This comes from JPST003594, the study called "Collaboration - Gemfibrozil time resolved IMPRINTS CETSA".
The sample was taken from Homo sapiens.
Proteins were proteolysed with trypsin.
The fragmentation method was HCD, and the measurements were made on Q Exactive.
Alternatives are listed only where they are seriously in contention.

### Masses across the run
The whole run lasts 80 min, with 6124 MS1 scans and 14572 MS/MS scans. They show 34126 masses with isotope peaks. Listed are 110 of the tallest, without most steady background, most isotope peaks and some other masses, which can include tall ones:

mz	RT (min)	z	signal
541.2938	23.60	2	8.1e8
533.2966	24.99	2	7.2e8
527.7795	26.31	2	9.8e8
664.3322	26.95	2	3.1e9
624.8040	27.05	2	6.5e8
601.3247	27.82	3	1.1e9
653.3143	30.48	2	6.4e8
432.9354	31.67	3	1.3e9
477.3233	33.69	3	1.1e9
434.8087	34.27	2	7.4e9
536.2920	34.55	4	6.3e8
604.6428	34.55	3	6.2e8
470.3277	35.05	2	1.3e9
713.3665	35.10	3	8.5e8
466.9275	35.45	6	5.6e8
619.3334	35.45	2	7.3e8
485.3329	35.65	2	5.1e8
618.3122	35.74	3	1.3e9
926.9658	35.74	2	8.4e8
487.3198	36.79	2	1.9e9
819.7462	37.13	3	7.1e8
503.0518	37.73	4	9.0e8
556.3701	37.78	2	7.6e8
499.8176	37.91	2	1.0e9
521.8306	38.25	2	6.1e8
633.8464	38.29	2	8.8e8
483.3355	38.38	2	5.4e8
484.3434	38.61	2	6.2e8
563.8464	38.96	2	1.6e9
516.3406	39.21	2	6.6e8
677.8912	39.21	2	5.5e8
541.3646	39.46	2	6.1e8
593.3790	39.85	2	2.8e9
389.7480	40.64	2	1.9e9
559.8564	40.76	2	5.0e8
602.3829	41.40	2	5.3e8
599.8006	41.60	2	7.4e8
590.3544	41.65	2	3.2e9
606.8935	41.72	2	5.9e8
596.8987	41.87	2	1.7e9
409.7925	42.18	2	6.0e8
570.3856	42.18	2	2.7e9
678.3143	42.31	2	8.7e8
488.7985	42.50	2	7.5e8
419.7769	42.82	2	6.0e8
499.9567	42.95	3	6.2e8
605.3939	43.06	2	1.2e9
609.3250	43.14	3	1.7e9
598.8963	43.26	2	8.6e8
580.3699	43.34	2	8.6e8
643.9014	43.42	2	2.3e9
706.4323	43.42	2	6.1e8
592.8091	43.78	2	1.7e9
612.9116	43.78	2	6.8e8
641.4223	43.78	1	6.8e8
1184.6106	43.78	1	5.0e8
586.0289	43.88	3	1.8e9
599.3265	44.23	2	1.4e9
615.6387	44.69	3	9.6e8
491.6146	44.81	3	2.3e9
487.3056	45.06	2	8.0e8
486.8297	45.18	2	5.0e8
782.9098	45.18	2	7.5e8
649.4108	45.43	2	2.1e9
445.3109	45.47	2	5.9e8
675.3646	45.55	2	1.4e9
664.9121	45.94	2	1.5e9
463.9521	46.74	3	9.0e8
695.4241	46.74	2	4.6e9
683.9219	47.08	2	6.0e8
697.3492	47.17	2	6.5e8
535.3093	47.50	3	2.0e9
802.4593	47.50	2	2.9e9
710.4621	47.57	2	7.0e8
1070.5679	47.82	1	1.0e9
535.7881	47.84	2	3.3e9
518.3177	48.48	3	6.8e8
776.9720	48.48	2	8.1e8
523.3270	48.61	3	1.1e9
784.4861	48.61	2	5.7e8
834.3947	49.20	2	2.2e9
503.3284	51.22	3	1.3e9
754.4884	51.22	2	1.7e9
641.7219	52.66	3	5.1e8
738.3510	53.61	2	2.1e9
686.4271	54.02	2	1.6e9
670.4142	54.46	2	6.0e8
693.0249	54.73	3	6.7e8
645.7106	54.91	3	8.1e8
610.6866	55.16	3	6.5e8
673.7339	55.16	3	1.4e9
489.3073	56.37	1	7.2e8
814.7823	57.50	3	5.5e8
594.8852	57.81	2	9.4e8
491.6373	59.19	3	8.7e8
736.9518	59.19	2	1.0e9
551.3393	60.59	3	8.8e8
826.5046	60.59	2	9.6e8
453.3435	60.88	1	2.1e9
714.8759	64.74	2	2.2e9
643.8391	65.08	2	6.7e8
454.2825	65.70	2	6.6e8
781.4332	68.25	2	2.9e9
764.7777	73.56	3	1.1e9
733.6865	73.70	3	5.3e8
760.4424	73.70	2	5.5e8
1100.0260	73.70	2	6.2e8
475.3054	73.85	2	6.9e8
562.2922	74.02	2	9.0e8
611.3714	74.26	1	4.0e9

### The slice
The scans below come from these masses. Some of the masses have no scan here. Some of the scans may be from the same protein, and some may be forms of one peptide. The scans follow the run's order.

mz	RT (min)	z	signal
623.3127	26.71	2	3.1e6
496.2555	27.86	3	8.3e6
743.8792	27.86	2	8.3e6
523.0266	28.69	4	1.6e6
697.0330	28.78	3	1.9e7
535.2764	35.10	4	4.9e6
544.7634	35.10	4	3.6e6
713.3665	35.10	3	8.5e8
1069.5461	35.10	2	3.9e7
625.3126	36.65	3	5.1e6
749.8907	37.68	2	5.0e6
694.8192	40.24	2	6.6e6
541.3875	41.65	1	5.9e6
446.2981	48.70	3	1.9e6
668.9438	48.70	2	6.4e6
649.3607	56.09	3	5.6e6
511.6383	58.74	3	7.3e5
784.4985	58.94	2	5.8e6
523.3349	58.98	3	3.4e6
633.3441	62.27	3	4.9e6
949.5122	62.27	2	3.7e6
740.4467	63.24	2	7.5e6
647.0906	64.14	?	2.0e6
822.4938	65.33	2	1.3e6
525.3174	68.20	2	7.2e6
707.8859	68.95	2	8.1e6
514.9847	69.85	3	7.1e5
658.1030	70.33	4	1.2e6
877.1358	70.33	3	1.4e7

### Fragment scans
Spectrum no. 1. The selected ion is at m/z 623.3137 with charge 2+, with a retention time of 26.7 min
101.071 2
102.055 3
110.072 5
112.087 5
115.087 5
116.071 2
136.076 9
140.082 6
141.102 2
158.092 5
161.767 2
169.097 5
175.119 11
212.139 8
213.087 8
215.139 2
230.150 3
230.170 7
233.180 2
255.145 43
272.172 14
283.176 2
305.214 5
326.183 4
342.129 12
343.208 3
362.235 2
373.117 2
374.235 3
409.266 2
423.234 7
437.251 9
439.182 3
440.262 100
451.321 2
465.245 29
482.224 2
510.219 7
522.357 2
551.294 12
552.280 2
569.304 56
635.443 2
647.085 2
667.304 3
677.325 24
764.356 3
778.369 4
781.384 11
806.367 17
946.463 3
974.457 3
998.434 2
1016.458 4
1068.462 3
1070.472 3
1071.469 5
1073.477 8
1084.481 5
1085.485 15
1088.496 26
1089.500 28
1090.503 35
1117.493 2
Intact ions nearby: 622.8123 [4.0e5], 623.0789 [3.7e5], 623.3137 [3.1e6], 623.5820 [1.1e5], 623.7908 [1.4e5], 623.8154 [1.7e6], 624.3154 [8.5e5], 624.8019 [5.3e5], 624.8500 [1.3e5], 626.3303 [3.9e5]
Peaks accounted for: y1 (175.119), y2 (272.172), y3 (343.208), y4 (440.262), y5 (569.304), y7 (781.384), b1 (465.245), b3 (677.325), b4 (806.367), b6 (974.457), y1-NH3 (158.092), y2-NH3 (255.145), y3-NH3 (326.183), y4-NH3 (423.234), y5-H2O (551.294), y5-NH3 (552.280), y6-NH3 (667.304), y7-NH3 (764.356), a1 (437.251), a4 (778.369), a6 (946.463), int(PA-CO) (141.102), int(PA) (169.097), int(PD) (213.087), int(PDE) (342.129), int(PDEP) (439.182), int(PDEPA) (510.219), imm(E) (102.055), imm(R-NH3) (112.087), tag ion (305.214)
Match: (tmtpro)-C(cam)PDEPAPR (confidence 0.99)
Source protein: CCN family member 2 (CCN2, P29279)

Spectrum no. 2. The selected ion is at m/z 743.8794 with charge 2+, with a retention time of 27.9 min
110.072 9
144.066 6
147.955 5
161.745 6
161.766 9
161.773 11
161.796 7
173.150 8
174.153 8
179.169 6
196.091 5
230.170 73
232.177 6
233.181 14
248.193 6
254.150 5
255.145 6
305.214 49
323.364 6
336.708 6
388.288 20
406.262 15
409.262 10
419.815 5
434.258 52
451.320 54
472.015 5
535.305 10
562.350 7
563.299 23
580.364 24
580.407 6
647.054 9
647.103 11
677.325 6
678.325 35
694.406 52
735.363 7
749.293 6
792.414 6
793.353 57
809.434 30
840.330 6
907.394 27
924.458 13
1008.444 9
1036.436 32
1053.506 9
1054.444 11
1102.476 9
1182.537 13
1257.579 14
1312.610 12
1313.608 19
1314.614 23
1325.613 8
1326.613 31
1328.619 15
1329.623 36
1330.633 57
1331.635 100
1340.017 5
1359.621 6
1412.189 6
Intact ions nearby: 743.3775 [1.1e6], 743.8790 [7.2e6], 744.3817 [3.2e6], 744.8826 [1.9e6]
Peaks accounted for: y1 (451.320), y2 (580.364), y3 (694.406), y4 (809.434), y5 (924.458), y6 (1053.506), b1 (434.258), b2 (563.299), b3 (678.325), b4 (793.353), b5 (907.394), b6 (1036.436), y2-H2O (562.350), y4-NH3 (792.414), a1 (406.262), a2 (535.305), a6 (1008.444), prec-NH3²⁺ (735.363), tag ion (305.214)
Match: (tmtpro)-EEDDNEK(tmtpro) (confidence 0.99)
Source protein: Protein CDV3 homolog (CDV3, Q9UKY7)

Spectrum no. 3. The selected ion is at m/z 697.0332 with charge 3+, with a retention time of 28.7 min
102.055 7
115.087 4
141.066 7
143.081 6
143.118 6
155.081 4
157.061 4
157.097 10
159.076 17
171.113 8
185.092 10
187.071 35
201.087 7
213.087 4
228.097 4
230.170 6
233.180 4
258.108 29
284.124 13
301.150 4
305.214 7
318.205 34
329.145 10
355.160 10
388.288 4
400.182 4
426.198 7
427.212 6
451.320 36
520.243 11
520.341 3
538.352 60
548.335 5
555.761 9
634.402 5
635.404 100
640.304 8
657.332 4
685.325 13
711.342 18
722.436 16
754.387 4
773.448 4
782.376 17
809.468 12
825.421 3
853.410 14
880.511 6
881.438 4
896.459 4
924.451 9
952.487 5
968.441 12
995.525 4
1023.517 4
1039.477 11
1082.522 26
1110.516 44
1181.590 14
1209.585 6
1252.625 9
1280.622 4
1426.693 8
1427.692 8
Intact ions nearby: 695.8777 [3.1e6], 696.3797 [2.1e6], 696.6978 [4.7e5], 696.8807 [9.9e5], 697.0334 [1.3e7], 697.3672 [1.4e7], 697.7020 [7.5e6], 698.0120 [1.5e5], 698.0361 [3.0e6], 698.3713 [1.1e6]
Peaks accounted for: y1 (451.320), y2 (538.352), y3 (635.404), y3²⁺ (318.205), y4 (722.436), y5 (809.468), y6 (880.511), b2 (187.071), b3 (258.108), b4 (329.145), b5 (400.182), b7 (685.325), b8 (782.376), b10 (968.441), b11 (1039.477), b11²⁺ (520.243), b12 (1110.516), b12²⁺ (555.761), b13 (1209.585), b14 (1280.622), y2-H2O (520.341), a2 (159.076), a4 (301.150), a7 (657.332), a8 (754.387), a12 (1082.522), a13 (1181.590), a14 (1252.625), int(AA-CO) (115.087), int(AA) (143.081), int(AV-CO) (143.118), int(PG) (155.081), int(SP-CO) (157.097), int(AV) (171.113), int(SP) (185.092), int(EA) (201.087), int(PGE) (284.124), int(PGEA) (355.160), int(PGEAA) (426.198), imm(E) (102.055), tag ion (305.214)
Match: GEAAAERPGEAAVASSPSK(tmtpro) (confidence 0.99)
Source protein: Myristoylated alanine-rich C-kinase substrate (MARCKS, P29966)

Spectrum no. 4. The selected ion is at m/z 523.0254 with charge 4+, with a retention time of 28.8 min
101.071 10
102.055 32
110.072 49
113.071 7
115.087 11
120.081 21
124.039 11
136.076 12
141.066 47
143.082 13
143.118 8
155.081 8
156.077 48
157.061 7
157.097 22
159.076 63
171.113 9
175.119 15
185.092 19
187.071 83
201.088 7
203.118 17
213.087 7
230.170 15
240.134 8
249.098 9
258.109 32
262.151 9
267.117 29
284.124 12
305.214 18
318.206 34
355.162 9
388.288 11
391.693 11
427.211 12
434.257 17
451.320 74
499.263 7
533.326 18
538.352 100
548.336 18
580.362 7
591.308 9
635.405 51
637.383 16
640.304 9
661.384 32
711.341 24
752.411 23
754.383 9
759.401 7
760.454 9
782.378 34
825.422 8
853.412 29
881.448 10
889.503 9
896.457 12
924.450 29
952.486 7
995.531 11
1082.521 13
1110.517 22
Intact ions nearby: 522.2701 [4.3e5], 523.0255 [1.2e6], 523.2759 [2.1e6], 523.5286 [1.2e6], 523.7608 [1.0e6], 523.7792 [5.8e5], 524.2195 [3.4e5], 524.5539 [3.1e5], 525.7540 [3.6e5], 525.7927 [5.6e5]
Same neutral mass as scan 3, in a different charge state and at about the same time. Shared peaks include scan 3's b2, b3, b8, b12, y1, y2, y3 and y3²⁺.
Peaks accounted for: y1 (451.320), y2 (538.352), y3 (635.405), y3²⁺ (318.206), b2 (187.071), b3 (258.109), b8 (782.378), b8²⁺ (391.693), b12 (1110.517), a2 (159.076), a8 (754.383), a12 (1082.521), int(PGE) (284.124), int(PGEA) (355.162), imm(E) (102.055), tag ion (305.214)
Match: GEAAAERPGEAAVASSPSK(tmtpro) (confidence 0.85)
Source protein: Myristoylated alanine-rich C-kinase substrate (MARCKS, P29966)

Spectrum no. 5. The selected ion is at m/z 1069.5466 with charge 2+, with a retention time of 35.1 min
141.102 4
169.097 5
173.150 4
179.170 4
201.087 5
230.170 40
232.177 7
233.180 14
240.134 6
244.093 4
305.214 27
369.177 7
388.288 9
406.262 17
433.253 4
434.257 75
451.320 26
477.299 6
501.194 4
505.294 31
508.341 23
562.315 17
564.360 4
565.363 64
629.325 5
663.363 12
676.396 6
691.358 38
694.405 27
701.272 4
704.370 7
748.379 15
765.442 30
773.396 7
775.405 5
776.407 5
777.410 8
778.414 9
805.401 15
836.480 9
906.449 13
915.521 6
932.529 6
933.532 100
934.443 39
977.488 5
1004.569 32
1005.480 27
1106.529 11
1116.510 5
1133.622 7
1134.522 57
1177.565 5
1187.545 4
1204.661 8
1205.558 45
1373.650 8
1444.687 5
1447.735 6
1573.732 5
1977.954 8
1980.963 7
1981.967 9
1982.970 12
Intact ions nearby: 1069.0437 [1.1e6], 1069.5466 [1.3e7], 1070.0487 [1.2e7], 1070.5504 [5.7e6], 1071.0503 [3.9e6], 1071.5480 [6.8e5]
Peaks accounted for: y1 (451.320), y2 (508.341), y3 (565.363), y4 (694.405), y5 (765.442), y6 (836.480), y7 (933.532), y8 (1004.569), y9 (1133.622), y13 (1447.735), b1 (434.257), b2 (505.294), b3 (562.315), b4 (691.358), b5 (748.379), b6 (805.401), b7 (934.443), b8 (1005.480), b9 (1134.522), b10 (1205.558), b12 (1373.650), b13 (1444.687), b14 (1573.732), y4-H2O (676.396), y7-H2O (915.521), b9-H2O (1116.510), b10-H2O (1187.545), a1 (406.262), a2 (477.299), a4 (663.363), a6 (777.410), a7 (906.449), a8 (977.488), a9 (1106.529), a10 (1177.565), int(AP-CO) (141.102), int(AP) (169.097), int(EA) (201.087), int(APA) (240.134), int(GEG) (244.093), int(AEAP) (369.177), tag ion (305.214)
Match: (tmtpro)-EAGEGGEAEAPAAEGGK(tmtpro) (confidence 0.99)
Source protein: Myristoylated alanine-rich C-kinase substrate (MARCKS, P29966)

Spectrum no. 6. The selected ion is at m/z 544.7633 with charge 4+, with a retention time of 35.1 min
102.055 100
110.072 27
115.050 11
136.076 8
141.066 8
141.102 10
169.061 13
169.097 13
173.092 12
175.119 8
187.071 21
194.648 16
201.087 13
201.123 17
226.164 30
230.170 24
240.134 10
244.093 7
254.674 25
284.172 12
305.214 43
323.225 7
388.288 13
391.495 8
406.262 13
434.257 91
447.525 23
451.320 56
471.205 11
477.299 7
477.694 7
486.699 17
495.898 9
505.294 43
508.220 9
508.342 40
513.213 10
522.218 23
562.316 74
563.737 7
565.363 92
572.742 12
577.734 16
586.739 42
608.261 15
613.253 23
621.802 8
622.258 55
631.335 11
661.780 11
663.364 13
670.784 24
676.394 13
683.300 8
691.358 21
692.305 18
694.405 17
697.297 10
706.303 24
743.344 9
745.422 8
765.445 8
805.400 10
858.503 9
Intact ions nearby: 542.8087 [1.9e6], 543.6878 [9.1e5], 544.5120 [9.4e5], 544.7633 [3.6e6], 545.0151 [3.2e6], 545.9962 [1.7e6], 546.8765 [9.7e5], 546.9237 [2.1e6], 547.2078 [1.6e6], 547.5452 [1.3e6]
Compared with scan 5, this peptide measures about 37.95 Da heavier. Recurring here: scan 5's b3, b4, b6, y1, y2, y3, y4 and y5.
Peaks accounted for: y1 (451.320), y1²⁺ (226.164), y2 (508.342), y2²⁺ (254.674), y3 (565.363), y4 (694.405), y5 (765.445), y13²⁺ (743.344), b1 (434.257), b2 (505.294), b3 (562.316), b4 (691.358), b6 (805.400), y4-H2O (676.394), a1 (406.262), a2 (477.299), a4 (663.364), int(GG) (115.050), int(AP-CO) (141.102), int(GE-H2O) (169.061), int(AP) (169.097), int(AE-CO) (173.092), int(GE) (187.071), int(AE) (201.087), int(APA) (240.134), int(GEG) (244.093), imm(E) (102.055), tag ion (305.214)
Match: (tmtpro)-EAGEGGEAEAPAAEGGK(tmtpro), carrying a calcium ion in place of two protons (+37.947 Da) at an undetermined site (confidence 0.90)
Source protein: Myristoylated alanine-rich C-kinase substrate (MARCKS, P29966)

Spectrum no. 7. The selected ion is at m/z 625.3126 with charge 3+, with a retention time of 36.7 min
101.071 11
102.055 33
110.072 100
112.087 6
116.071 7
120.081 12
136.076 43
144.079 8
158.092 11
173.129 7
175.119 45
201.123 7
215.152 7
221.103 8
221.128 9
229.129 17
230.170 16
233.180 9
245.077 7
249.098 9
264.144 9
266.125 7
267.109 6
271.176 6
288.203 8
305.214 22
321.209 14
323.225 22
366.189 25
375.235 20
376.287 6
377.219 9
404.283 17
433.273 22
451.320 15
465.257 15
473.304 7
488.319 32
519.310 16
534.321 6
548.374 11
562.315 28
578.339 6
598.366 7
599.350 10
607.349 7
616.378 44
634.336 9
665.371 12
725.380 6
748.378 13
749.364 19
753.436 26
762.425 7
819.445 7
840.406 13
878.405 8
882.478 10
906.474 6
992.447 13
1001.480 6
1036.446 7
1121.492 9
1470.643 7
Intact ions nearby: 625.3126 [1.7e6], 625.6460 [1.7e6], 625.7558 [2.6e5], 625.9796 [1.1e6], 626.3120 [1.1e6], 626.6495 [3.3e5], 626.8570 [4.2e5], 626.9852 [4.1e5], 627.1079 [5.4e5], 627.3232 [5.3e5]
Peaks accounted for: y1 (175.119), y2 (288.203), y3 (375.235), y4 (488.319), y5 (616.378), y6 (753.436), y6²⁺ (377.219), y7 (882.478), y12 (1470.643), b1 (404.283), b2 (519.310), b3 (634.336), b4 (749.364), b5 (878.405), b6 (992.447), b7 (1121.492), y1-NH3 (158.092), y2-NH3 (271.176), y5-H2O (598.366), y5-NH3 (599.350), a1 (376.287), int(LS-CO) (173.129), int(LS) (201.123), int(DE) (245.077), int(EH-H2O) (249.098), int(HQ) (266.125), int(EH) (267.109), imm(Q) (101.071), imm(E) (102.055), imm(H) (110.072), imm(R-NH3) (112.087), tag ion (305.214)
Match: (tmtpro)-VDN(deam)DENEHQLSLR (confidence 0.98)
Source protein: Nucleophosmin (NPM1, P06748)

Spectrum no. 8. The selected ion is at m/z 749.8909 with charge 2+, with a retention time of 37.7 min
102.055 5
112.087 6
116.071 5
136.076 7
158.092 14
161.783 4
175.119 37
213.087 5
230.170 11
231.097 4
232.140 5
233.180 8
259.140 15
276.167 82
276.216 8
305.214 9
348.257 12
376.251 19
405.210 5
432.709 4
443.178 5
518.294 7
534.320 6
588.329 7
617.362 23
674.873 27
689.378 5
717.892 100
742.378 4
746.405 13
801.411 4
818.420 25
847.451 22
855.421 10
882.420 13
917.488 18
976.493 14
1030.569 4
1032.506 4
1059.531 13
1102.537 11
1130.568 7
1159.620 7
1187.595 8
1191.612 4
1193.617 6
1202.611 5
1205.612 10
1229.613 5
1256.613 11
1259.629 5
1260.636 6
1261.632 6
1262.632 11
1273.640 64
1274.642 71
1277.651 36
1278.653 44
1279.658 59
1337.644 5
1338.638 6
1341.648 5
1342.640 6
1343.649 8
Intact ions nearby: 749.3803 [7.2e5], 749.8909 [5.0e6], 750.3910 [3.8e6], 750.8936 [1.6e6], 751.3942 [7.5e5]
Peaks accounted for: y1 (175.119), y2 (276.167), y3 (405.210), y4 (518.294), y5 (617.362), y6 (746.405), y7 (847.451), y8 (976.493), b1 (376.251), b5 (882.420), y1-NH3 (158.092), y2-NH3 (259.140), y9-CH4SO (1059.531), b3-CH4SO (588.329), b4-CH4SO (689.378), b5-CH4SO (818.420), b6-CH4SO (917.488), b7-CH4SO (1030.569), b8-CH4SO (1159.620), b8-H2O (1205.612), a1 (348.257), prec-CH4SO²⁺ (717.892), imm(E) (102.055), imm(R-NH3) (112.087), tag ion (305.214)
Match: (tmtpro)-AM(ox)ETEVLETR (confidence 0.99)
Source protein: Cleavage stimulation factor subunit 2 tau variant (CSTF2T, Q9H0L4)

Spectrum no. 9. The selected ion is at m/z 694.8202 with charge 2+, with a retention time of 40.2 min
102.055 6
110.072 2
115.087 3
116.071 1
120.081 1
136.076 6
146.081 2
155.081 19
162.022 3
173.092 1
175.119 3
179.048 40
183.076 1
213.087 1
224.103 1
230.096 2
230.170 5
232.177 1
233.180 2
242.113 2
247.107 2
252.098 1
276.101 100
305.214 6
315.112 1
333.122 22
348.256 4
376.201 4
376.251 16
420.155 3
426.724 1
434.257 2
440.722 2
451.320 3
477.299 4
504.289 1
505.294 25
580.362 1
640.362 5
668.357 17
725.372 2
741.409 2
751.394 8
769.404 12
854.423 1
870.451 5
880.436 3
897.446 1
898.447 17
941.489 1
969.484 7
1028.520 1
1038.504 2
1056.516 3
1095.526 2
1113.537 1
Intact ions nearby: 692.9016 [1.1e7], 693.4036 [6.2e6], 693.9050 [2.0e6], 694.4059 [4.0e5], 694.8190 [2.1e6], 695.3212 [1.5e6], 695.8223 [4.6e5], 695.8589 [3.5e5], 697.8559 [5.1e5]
Peaks accounted for: y1 (179.048), y2 (276.101), y3 (333.122), y4 (420.155), b1 (376.251), b2 (505.294), b3 (668.357), b4 (769.404), b5 (898.447), b6 (969.484), b7 (1056.516), b8 (1113.537), y3-H2O (315.112), b4-H2O (751.394), b5-H2O (880.436), b7-H2O (1038.504), b8-H2O (1095.526), a1 (348.256), a2 (477.299), a3 (640.362), a4 (741.409), a5 (870.451), a6 (941.489), a7 (1028.520), int(GP) (155.081), int(SGP-H2O) (224.103), int(SGP) (242.113), imm(E) (102.055), imm(Y) (136.076), tag ion (305.214)
Match: (tmtpro)-AEYTEASGPC(cam) (confidence 0.99)
Source protein: 2-aminoethanethiol dioxygenase (ADO, Q96SZ5)

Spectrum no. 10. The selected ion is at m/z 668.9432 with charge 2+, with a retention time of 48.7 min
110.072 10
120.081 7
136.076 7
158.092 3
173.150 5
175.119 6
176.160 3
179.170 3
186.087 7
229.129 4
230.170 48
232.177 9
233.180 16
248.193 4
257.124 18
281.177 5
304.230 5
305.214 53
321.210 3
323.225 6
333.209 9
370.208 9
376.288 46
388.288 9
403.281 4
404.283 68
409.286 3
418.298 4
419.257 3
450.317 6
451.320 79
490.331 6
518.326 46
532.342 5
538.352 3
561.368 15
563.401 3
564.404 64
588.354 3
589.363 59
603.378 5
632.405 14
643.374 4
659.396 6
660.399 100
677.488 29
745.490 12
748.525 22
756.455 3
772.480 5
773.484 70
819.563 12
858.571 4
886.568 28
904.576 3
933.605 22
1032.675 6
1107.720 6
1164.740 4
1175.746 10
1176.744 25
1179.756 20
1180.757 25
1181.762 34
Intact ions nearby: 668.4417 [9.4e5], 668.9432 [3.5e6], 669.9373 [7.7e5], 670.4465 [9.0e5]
Peaks accounted for: y1 (451.320), y2 (564.404), y3 (677.488), y4 (748.525), y5 (819.563), y6 (933.605), b1 (404.283), b2 (518.326), b3 (589.363), b4 (660.399), b5 (773.484), b6 (886.568), b4-NH3 (643.374), b5-NH3 (756.455), a1 (376.288), a2 (490.331), a3 (561.368), a4 (632.405), a5 (745.490), a6 (858.571), int(NA-CO) (158.092), int(NA) (186.087), int(NAA) (257.124), int(NAAI) (370.208), tag ion (305.214)
Match: (tmtpro)-VNAAILK(tmtpro) (confidence 0.99)
Source protein: S-phase kinase-associated protein 1 (SKP1, P63208)

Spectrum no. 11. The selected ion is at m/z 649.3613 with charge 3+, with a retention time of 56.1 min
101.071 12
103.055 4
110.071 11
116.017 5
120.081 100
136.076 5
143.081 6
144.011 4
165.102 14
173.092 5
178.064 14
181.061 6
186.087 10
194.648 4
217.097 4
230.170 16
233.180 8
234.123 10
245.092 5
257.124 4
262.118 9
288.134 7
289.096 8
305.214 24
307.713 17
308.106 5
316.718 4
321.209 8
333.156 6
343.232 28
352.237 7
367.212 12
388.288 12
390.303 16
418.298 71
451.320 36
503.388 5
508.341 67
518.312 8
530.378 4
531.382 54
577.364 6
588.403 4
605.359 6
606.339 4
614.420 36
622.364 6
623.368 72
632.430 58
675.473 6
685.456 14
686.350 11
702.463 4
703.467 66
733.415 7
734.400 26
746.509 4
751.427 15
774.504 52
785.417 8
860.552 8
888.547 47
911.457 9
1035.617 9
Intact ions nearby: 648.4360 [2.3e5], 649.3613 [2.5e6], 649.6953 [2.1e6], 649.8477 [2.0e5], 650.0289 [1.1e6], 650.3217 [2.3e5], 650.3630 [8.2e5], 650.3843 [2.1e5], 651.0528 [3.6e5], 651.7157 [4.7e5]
Peaks accounted for: y1 (451.320), y2 (508.341), y3 (623.368), y4 (751.427), y5 (911.457), b1 (418.298), b2 (531.382), b3 (632.430), b4 (703.467), b5 (774.504), b6 (888.547), b7 (1035.617), y3-H2O (605.359), y3-NH3 (606.339), y4-H2O (733.415), y4-NH3 (734.400), b3-H2O (614.420), b4-H2O (685.456), a1 (390.303), a2 (503.388), a4 (675.473), a5 (746.509), a6 (860.552), int(AA) (143.081), int(TA) (173.092), int(AN) (186.087), int(NF-CO) (234.123), int(AAN) (257.124), int(NF) (262.118), int(C(cam)Q) (289.096), int(FC(cam)) (308.106), int(ANF) (333.156), imm(Q) (101.071), imm(F) (120.081), tag ion (305.214)
Match: (tmtpro)-LITAANFC(cam)QN(deam)GK(tmtpro) (confidence 0.99)
Source protein: WD repeat-containing protein 44 (WDR44, Q5JSH3)

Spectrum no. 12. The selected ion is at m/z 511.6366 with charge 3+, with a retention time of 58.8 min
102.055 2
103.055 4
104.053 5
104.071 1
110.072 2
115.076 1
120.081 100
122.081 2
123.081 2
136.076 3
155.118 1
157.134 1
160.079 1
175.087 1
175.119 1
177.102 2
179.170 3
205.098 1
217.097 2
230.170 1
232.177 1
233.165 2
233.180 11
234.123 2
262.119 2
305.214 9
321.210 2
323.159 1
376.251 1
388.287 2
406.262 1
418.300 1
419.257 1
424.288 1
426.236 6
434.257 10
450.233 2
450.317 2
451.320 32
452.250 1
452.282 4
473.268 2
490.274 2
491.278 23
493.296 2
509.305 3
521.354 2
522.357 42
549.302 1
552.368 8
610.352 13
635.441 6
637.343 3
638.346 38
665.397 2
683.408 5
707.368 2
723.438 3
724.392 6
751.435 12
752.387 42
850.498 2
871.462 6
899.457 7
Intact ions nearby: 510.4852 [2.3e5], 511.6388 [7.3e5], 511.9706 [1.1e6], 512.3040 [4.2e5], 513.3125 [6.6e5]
Peaks accounted for: y1 (451.320), y2 (552.368), y3 (683.408), b1 (452.282), b2 (509.305), b3 (638.346), b4 (751.435), b5 (850.498), y3-H2O (665.397), a1 (424.288), a3 (610.352), a4 (723.438), imm(E) (102.055), imm(M) (104.053), imm(F) (120.081), tag ion (305.214)
Match: (tmtpro)-FGELVMTK(tmtpro) (confidence 0.90)
Source protein: Trifunctional enzyme subunit alpha, mitochondrial (HADHA, P40939)

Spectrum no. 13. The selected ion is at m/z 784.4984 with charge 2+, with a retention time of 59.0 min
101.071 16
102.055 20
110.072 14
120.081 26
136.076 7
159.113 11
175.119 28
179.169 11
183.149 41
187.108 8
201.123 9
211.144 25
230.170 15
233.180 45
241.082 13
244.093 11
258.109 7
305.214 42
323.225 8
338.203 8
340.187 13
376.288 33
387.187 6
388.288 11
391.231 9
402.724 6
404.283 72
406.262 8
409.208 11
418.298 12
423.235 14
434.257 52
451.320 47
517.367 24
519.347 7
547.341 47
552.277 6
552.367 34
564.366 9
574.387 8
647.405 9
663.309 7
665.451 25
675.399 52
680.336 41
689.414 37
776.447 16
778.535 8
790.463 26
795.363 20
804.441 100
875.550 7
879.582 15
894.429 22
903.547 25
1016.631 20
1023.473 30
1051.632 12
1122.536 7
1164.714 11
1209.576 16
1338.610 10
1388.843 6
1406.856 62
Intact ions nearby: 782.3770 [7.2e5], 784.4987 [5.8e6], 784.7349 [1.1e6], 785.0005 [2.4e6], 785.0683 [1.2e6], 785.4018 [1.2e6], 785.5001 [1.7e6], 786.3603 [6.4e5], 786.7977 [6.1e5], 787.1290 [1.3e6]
Peaks accounted for: y1 (451.320), y2 (552.367), y3 (665.451), y4 (778.535), y5 (879.582), y7 (1051.632), y8 (1164.714), b1 (404.283), b2 (517.367), b3 (574.387), b4 (689.414), b5 (790.463), b6 (903.547), b7 (1016.631), a1 (376.288), a6 (875.550), int(LGDT) (387.187), tag ion (305.214)
Match: (tmtpro)-VLGDTLLTK(tmtpro) (confidence 0.99)
Source protein: 1-phosphatidylinositol 4,5-bisphosphate phosphodiesterase gamma-1 (PLCG1, P19174)

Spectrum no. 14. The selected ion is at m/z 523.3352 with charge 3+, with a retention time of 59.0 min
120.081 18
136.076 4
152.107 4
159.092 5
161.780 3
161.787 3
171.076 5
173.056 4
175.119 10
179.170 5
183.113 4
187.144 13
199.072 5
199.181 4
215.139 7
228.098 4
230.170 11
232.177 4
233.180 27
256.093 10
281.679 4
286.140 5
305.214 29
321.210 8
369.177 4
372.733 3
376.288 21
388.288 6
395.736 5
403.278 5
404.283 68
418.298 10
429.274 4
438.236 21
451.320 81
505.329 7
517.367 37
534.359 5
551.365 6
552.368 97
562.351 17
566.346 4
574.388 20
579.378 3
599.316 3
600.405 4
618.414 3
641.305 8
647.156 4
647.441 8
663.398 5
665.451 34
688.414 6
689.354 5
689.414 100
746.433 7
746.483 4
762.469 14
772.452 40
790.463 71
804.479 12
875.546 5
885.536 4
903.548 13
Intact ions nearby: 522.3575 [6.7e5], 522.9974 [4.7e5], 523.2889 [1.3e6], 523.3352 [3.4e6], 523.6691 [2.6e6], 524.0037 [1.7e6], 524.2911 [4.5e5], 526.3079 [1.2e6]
The same neutral mass as scan 13, at another charge and at about the same time. Recurring here: that scan's b2, b3, b4, b5, b6, y1, y2 and y3.
Peaks accounted for: y1 (451.320), y2 (552.368), y3 (665.451), b1 (404.283), b2 (517.367), b3 (574.388), b4 (689.414), b5 (790.463), b6 (903.548), y2-H2O (534.359), y3-H2O (647.441), b5-H2O (772.452), b6-H2O (885.536), a1 (376.288), a5 (762.469), a6 (875.546), int(GD) (173.056), int(TL-CO) (187.144), int(TL) (215.139), int(LGD) (286.140), tag ion (305.214)
Match: (tmtpro)-VLGDTLLTK(tmtpro) (confidence 0.99)
Source protein: 1-phosphatidylinositol 4,5-bisphosphate phosphodiesterase gamma-1 (PLCG1, P19174)

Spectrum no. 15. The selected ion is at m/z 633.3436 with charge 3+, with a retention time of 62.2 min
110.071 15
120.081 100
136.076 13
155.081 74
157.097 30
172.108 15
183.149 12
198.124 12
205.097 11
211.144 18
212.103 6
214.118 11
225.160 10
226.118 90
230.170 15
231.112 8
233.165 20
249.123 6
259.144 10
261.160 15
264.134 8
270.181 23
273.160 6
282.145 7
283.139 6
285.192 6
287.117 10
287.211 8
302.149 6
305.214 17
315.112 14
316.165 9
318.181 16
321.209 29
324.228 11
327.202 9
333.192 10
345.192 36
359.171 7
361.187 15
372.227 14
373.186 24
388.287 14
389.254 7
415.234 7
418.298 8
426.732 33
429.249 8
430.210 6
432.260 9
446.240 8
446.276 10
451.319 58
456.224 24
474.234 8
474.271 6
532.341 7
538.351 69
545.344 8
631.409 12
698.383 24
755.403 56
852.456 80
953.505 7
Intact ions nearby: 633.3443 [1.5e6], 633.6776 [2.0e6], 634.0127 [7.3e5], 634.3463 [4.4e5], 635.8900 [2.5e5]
Peaks accounted for: y1 (451.319), y2 (538.351), y3 (698.383), y4 (755.403), y5 (852.456), y5²⁺ (426.732), y6 (953.505), b2 (157.097), b3 (270.181), b5 (474.271), a5 (446.276), int(PGA) (226.118), int(PGC(cam)) (315.112), int(LFG) (318.181), int(PGAF) (373.186), int(PGAFT) (474.234), imm(F) (120.081), tag ion (305.214)
Match: GVLFGVPGAFTPGC(cam)SK(tmtpro) (confidence 0.99)
Source protein: Peroxiredoxin-5, mitochondrial (PRDX5, P30044)

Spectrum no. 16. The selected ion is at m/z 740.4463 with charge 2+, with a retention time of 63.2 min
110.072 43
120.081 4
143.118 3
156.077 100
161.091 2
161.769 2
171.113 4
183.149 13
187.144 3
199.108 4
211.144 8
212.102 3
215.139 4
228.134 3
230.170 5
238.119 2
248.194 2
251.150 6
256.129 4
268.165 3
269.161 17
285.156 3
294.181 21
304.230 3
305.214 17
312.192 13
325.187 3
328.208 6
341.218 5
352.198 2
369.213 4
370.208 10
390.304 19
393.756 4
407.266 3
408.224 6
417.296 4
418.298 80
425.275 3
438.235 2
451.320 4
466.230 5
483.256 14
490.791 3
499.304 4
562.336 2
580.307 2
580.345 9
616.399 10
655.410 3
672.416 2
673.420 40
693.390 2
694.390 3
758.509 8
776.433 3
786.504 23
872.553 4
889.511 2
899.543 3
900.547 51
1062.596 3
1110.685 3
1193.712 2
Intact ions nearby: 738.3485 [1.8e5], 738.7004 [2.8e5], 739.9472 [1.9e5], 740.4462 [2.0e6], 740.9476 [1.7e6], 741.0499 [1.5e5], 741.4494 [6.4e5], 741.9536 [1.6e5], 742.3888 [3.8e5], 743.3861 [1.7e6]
Peaks accounted for: y1 (156.077), y2 (269.161), y3 (370.208), y5 (580.345), y6 (694.390), y10 (1062.596), b1 (418.298), b3 (616.399), b4 (673.420), b5 (786.504), b6 (900.547), b8 (1110.685), y2-H2O (251.150), y3-H2O (352.198), y5-H2O (562.336), b4-H2O (655.410), b9-H2O (1193.712), a1 (390.304), a5 (758.509), a6 (872.553), int(GI-CO) (143.118), int(GI) (171.113), int(PL-CO) (183.149), int(LT-CO) (187.144), int(PT) (199.108), int(PL) (211.144), int(NP) (212.102), int(LT) (215.139), int(IN) (228.134), int(PTG-H2O) (238.119), int(PTG) (256.129), int(GIN) (285.156), int(PLT-H2O) (294.181), int(PLT) (312.192), int(INP) (325.187), int(PTGI) (369.213), int(PLTL) (425.275), int(PTGIN) (483.256), int(PTGINP) (580.307), imm(H) (110.072), tag ion (305.214)
Match: (tmtpro)-LPTGINPLTLH (confidence 0.99)
Source protein: WD repeat-containing protein 44 (WDR44, Q5JSH3)

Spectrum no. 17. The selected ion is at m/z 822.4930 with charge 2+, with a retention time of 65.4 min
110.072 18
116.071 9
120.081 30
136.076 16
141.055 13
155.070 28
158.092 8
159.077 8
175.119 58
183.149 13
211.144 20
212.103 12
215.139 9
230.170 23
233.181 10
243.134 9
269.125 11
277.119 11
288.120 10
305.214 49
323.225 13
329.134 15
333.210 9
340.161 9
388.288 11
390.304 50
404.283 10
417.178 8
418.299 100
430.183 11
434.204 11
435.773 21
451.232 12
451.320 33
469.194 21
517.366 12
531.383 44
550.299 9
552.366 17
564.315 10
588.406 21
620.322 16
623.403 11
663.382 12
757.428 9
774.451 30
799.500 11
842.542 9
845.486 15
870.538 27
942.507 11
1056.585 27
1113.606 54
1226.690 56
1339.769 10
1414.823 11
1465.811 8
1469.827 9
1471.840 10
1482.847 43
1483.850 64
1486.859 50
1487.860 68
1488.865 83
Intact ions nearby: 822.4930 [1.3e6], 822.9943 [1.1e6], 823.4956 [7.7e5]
Peaks accounted for: y1 (175.119), y3 (451.232), y4 (564.315), y6 (774.451), y7 (845.486), y9 (1056.585), y10 (1113.606), y11 (1226.690), b1 (418.299), b2 (531.383), b3 (588.406), b5 (799.500), b6 (870.538), y1-NH3 (158.092), y3-NH3 (434.204), y6-NH3 (757.428), y8-NH3 (942.507), a1 (390.304), a6 (842.542), int(PL-CO) (183.149), int(PL) (211.144), int(PN) (212.103), int(GPN) (269.125), int(FE) (277.119), int(GPNA) (340.161), imm(F) (120.081), tag ion (305.214)
Match: (tmtpro)-LIGPNAPLIFER (confidence 0.99)
Source protein: Hydroxymethylglutaryl-CoA synthase, cytoplasmic (HMGCS1, Q01581)

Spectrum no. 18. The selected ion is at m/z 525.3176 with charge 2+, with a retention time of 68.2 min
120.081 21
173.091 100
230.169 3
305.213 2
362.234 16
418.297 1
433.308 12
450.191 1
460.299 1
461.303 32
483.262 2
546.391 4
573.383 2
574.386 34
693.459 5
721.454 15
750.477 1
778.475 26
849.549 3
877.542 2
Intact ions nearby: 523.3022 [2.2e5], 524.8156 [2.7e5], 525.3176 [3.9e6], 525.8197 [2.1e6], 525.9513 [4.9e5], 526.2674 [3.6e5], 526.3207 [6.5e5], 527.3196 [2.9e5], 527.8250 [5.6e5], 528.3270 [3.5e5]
Peaks accounted for: y2 (173.091), b1 (362.234), b2 (461.303), b3 (574.386), b4 (721.454), b5 (778.475), b6 (877.542), a2 (433.308), a3 (546.391), a4 (693.459), a5 (750.477), a6 (849.549), imm(F) (120.081), tag ion (305.213)
Match: (tmtpro)-GVLFGVPG (confidence 0.98)
Source protein: Peroxiredoxin-5, mitochondrial (PRDX5, P30044)

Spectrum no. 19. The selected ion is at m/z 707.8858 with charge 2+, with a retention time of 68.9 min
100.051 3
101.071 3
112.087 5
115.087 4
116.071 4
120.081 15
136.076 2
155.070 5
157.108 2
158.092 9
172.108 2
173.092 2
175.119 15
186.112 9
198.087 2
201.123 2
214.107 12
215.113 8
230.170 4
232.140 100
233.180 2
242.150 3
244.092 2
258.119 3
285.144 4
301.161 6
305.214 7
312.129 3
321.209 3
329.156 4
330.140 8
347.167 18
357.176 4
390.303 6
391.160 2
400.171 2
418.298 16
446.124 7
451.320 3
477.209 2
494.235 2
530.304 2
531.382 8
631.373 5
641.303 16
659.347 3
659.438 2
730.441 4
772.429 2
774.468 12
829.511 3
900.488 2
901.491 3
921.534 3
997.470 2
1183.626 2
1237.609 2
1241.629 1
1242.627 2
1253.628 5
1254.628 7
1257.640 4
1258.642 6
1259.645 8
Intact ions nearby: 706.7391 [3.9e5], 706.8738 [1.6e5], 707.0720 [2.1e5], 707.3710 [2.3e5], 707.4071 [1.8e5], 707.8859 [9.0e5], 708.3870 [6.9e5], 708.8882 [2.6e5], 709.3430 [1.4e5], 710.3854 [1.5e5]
Peaks accounted for: y1 (175.119), y2 (232.140), y3 (347.167), y4 (494.235), y5 (641.303), y8 (997.470), b1 (418.298), b2 (531.382), b3 (659.438), b4 (774.468), b5 (921.534), b7 (1183.626), y1-H2O (157.108), y1-NH3 (158.092), y2-NH3 (215.113), y3-H2O (329.156), y3-NH3 (330.140), y4-NH3 (477.209), a1 (390.303), int(LQ) (242.150), int(QD) (244.092), int(LQD) (357.176), int(QDF) (391.160), imm(Q) (101.071), imm(R-NH3) (112.087), imm(F) (120.081), tag ion (305.214)
Match: (tmtpro)-LLQDFFN(deam)GR (confidence 0.99)
Source protein: Heat shock 70 kDa protein 1A (HSPA1A, P0DMV8)

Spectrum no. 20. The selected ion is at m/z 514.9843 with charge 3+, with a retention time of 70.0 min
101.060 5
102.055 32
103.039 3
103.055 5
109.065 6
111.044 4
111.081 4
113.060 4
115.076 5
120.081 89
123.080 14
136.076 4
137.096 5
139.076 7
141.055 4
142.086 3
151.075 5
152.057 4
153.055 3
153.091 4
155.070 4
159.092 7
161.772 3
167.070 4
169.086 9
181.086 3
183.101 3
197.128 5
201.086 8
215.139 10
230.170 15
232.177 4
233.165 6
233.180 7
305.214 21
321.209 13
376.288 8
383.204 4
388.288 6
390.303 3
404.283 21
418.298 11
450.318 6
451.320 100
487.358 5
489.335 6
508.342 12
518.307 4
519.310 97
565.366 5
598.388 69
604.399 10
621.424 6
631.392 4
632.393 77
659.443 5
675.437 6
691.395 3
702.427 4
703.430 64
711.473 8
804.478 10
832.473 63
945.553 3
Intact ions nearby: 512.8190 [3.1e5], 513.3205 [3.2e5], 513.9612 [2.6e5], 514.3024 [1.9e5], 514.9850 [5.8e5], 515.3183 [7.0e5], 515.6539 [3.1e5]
Peaks accounted for: y1 (451.320), y2 (598.388), y3 (711.473), b1 (404.283), b2 (519.310), b3 (632.393), b4 (703.430), b5 (832.473), b6 (945.553), a1 (376.288), a3 (604.399), a4 (675.437), a5 (804.478), int(AE) (201.086), imm(E) (102.055), imm(F) (120.081), tag ion (305.214)
Match: (tmtpro)-VN(deam)LAELFK(tmtpro) (confidence 0.99)
Source protein: Peroxiredoxin-5, mitochondrial (PRDX5, P30044)

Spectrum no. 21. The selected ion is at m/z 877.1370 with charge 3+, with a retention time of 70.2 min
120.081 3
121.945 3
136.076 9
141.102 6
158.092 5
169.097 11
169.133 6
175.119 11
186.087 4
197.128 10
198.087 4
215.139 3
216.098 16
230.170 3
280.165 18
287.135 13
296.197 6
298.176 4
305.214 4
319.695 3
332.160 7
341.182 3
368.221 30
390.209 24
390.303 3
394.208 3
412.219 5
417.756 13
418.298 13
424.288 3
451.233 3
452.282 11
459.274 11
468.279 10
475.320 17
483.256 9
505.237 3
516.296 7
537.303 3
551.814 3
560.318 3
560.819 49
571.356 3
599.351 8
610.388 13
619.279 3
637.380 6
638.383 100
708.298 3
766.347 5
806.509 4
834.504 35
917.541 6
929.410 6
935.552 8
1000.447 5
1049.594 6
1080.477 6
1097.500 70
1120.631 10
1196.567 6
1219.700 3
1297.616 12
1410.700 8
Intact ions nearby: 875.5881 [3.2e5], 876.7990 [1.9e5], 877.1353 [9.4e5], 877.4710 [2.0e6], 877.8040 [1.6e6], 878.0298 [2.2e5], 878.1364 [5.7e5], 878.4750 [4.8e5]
Peaks accounted for: y1 (175.119), y3 (390.209), y4 (505.237), y5 (619.279), y6 (766.347), y7 (929.410), y8 (1000.447), y9 (1097.500), y10 (1196.567), y11 (1297.616), y12 (1410.700), b1 (418.298), b2 (475.320), b3 (638.383), b5 (834.504), b6 (935.552), b7 (1049.594), b8 (1120.631), b9 (1219.700), y1-NH3 (158.092), y9-NH3 (1080.477), b6-H2O (917.541), a1 (390.303), a3 (610.388), a5 (806.509), int(PA-CO) (141.102), int(PA) (169.097), int(PV-CO) (169.133), int(NA) (186.087), int(PV) (197.128), int(TN-H2O) (198.087), int(IT) (215.139), int(TN) (216.098), int(PVT-H2O) (280.165), int(TNA) (287.135), int(PVT) (298.176), int(PAY) (332.160), int(PVTN) (412.219), int(PVTNA) (483.256), int(PAYFND) (708.298), imm(F) (120.081), imm(Y) (136.076), tag ion (305.214)
Match: (tmtpro)-LGYPVTNAVITVPAYFNDSQR (confidence 0.99)
Source protein: Heat shock 70 kDa protein 1A (HSPA1A, P0DMV8)

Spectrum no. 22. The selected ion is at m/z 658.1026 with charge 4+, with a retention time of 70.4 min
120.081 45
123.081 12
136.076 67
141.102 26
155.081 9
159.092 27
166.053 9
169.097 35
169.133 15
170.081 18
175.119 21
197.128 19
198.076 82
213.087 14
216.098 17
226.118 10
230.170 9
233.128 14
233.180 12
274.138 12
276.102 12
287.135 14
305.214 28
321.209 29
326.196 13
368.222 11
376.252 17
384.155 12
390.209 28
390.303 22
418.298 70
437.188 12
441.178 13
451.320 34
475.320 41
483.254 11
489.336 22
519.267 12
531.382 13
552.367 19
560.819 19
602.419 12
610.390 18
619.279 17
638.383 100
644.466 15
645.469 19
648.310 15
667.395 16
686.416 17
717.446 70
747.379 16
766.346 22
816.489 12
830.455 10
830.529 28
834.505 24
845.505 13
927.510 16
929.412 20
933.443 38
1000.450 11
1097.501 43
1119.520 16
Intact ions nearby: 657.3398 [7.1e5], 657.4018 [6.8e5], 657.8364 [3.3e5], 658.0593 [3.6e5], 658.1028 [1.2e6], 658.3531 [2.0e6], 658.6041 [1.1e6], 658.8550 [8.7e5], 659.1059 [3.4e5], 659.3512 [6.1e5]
Same neutral mass as scan 21, at another charge and at about the same time. Shared peaks include that scan's b5, y1, y3, y5, y6, y7, y8 and y9.
Peaks accounted for: y1 (175.119), y3 (390.209), y5 (619.279), y6 (766.346), y7 (929.412), y8 (1000.450), y9 (1097.501), b1 (418.298), b2 (475.320), b3 (638.383), b5 (834.505), b5-H2O (816.489), a1 (390.303), a3 (610.390), int(TNA) (287.135), int(PVTNA) (483.254), imm(F) (120.081), imm(Y) (136.076), tag ion (305.214)
Match: (tmtpro)-LGYPVTNAVITVPAYFNDSQR (confidence 0.99)
Source protein: Heat shock 70 kDa protein 1A (HSPA1A, P0DMV8)

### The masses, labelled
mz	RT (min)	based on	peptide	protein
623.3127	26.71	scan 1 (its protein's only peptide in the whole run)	(tmtpro)-C(cam)PDEPAPR	CCN2 (rests on one peptide)
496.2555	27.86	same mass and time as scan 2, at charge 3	(tmtpro)-EEDDNEK(tmtpro)	CDV3
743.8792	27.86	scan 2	(tmtpro)-EEDDNEK(tmtpro)	CDV3
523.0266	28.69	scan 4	GEAAAERPGEAAVASSPSK(tmtpro)	MARCKS
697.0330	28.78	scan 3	GEAAAERPGEAAVASSPSK(tmtpro)	MARCKS
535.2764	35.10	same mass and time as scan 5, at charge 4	(tmtpro)-EAGEGGEAEAPAAEGGK(tmtpro)	MARCKS
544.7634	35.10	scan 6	(tmtpro)-EAGEGGEAEAPAAEGGK(tmtpro) with a calcium ion in place of two protons (+37.947 Da); the site is not settled	MARCKS
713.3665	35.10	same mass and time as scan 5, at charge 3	(tmtpro)-EAGEGGEAEAPAAEGGK(tmtpro)	MARCKS
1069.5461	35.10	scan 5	(tmtpro)-EAGEGGEAEAPAAEGGK(tmtpro)	MARCKS
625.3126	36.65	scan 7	(tmtpro)-VDN(deam)DENEHQLSLR	NPM1
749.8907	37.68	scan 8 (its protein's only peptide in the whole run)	(tmtpro)-AM(ox)ETEVLETR	CSTF2T (rests on one peptide)
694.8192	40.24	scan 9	(tmtpro)-AEYTEASGPC(cam)	ADO
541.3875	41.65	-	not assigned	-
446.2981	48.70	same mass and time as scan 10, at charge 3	(tmtpro)-VNAAILK(tmtpro)	SKP1
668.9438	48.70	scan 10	(tmtpro)-VNAAILK(tmtpro)	SKP1
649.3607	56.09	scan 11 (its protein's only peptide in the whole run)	(tmtpro)-LITAANFC(cam)QN(deam)GK(tmtpro)	WDR44 (rests on one peptide)
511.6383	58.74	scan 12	(tmtpro)-FGELVMTK(tmtpro)	HADHA
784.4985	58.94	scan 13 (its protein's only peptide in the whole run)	(tmtpro)-VLGDTLLTK(tmtpro)	PLCG1 (rests on one peptide)
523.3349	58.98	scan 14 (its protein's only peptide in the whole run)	(tmtpro)-VLGDTLLTK(tmtpro)	PLCG1 (rests on one peptide)
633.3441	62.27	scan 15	GVLFGVPGAFTPGC(cam)SK(tmtpro)	PRDX5
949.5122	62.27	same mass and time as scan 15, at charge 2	GVLFGVPGAFTPGC(cam)SK(tmtpro)	PRDX5
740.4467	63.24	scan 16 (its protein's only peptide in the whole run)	(tmtpro)-LPTGINPLTLH	WDR44 (rests on one peptide)
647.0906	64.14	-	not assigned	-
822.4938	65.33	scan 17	(tmtpro)-LIGPNAPLIFER	HMGCS1
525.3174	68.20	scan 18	(tmtpro)-GVLFGVPG	PRDX5
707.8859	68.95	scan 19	(tmtpro)-LLQDFFN(deam)GR	HSPA1A
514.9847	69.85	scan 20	(tmtpro)-VN(deam)LAELFK(tmtpro)	PRDX5
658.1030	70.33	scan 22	(tmtpro)-LGYPVTNAVITVPAYFNDSQR	HSPA1A
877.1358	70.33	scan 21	(tmtpro)-LGYPVTNAVITVPAYFNDSQR	HSPA1A

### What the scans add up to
- Scans 3, 4, 5 and 6: 2 peptides of Myristoylated alanine-rich C-kinase substrate (MARCKS, P29966). These scans cover residues 12-30 and 177-193 of its 332 residues.
- Scans 11 and 16: 2 peptides of WD repeat-containing protein 44 (WDR44, Q5JSH3). These scans cover residues 377-387 and 694-705 of its 913 residues.
- Scans 15, 18 and 20: 3 peptides of Peroxiredoxin-5, mitochondrial (PRDX5, P30044). These scans cover residues 76-83 and 87-102 of its 214 residues.
- Scans 19, 21 and 22: 2 peptides of Heat shock 70 kDa protein 1A (HSPA1A, P0DMV8). These scans cover residues 135-155 and 349-357 of its 641 residues.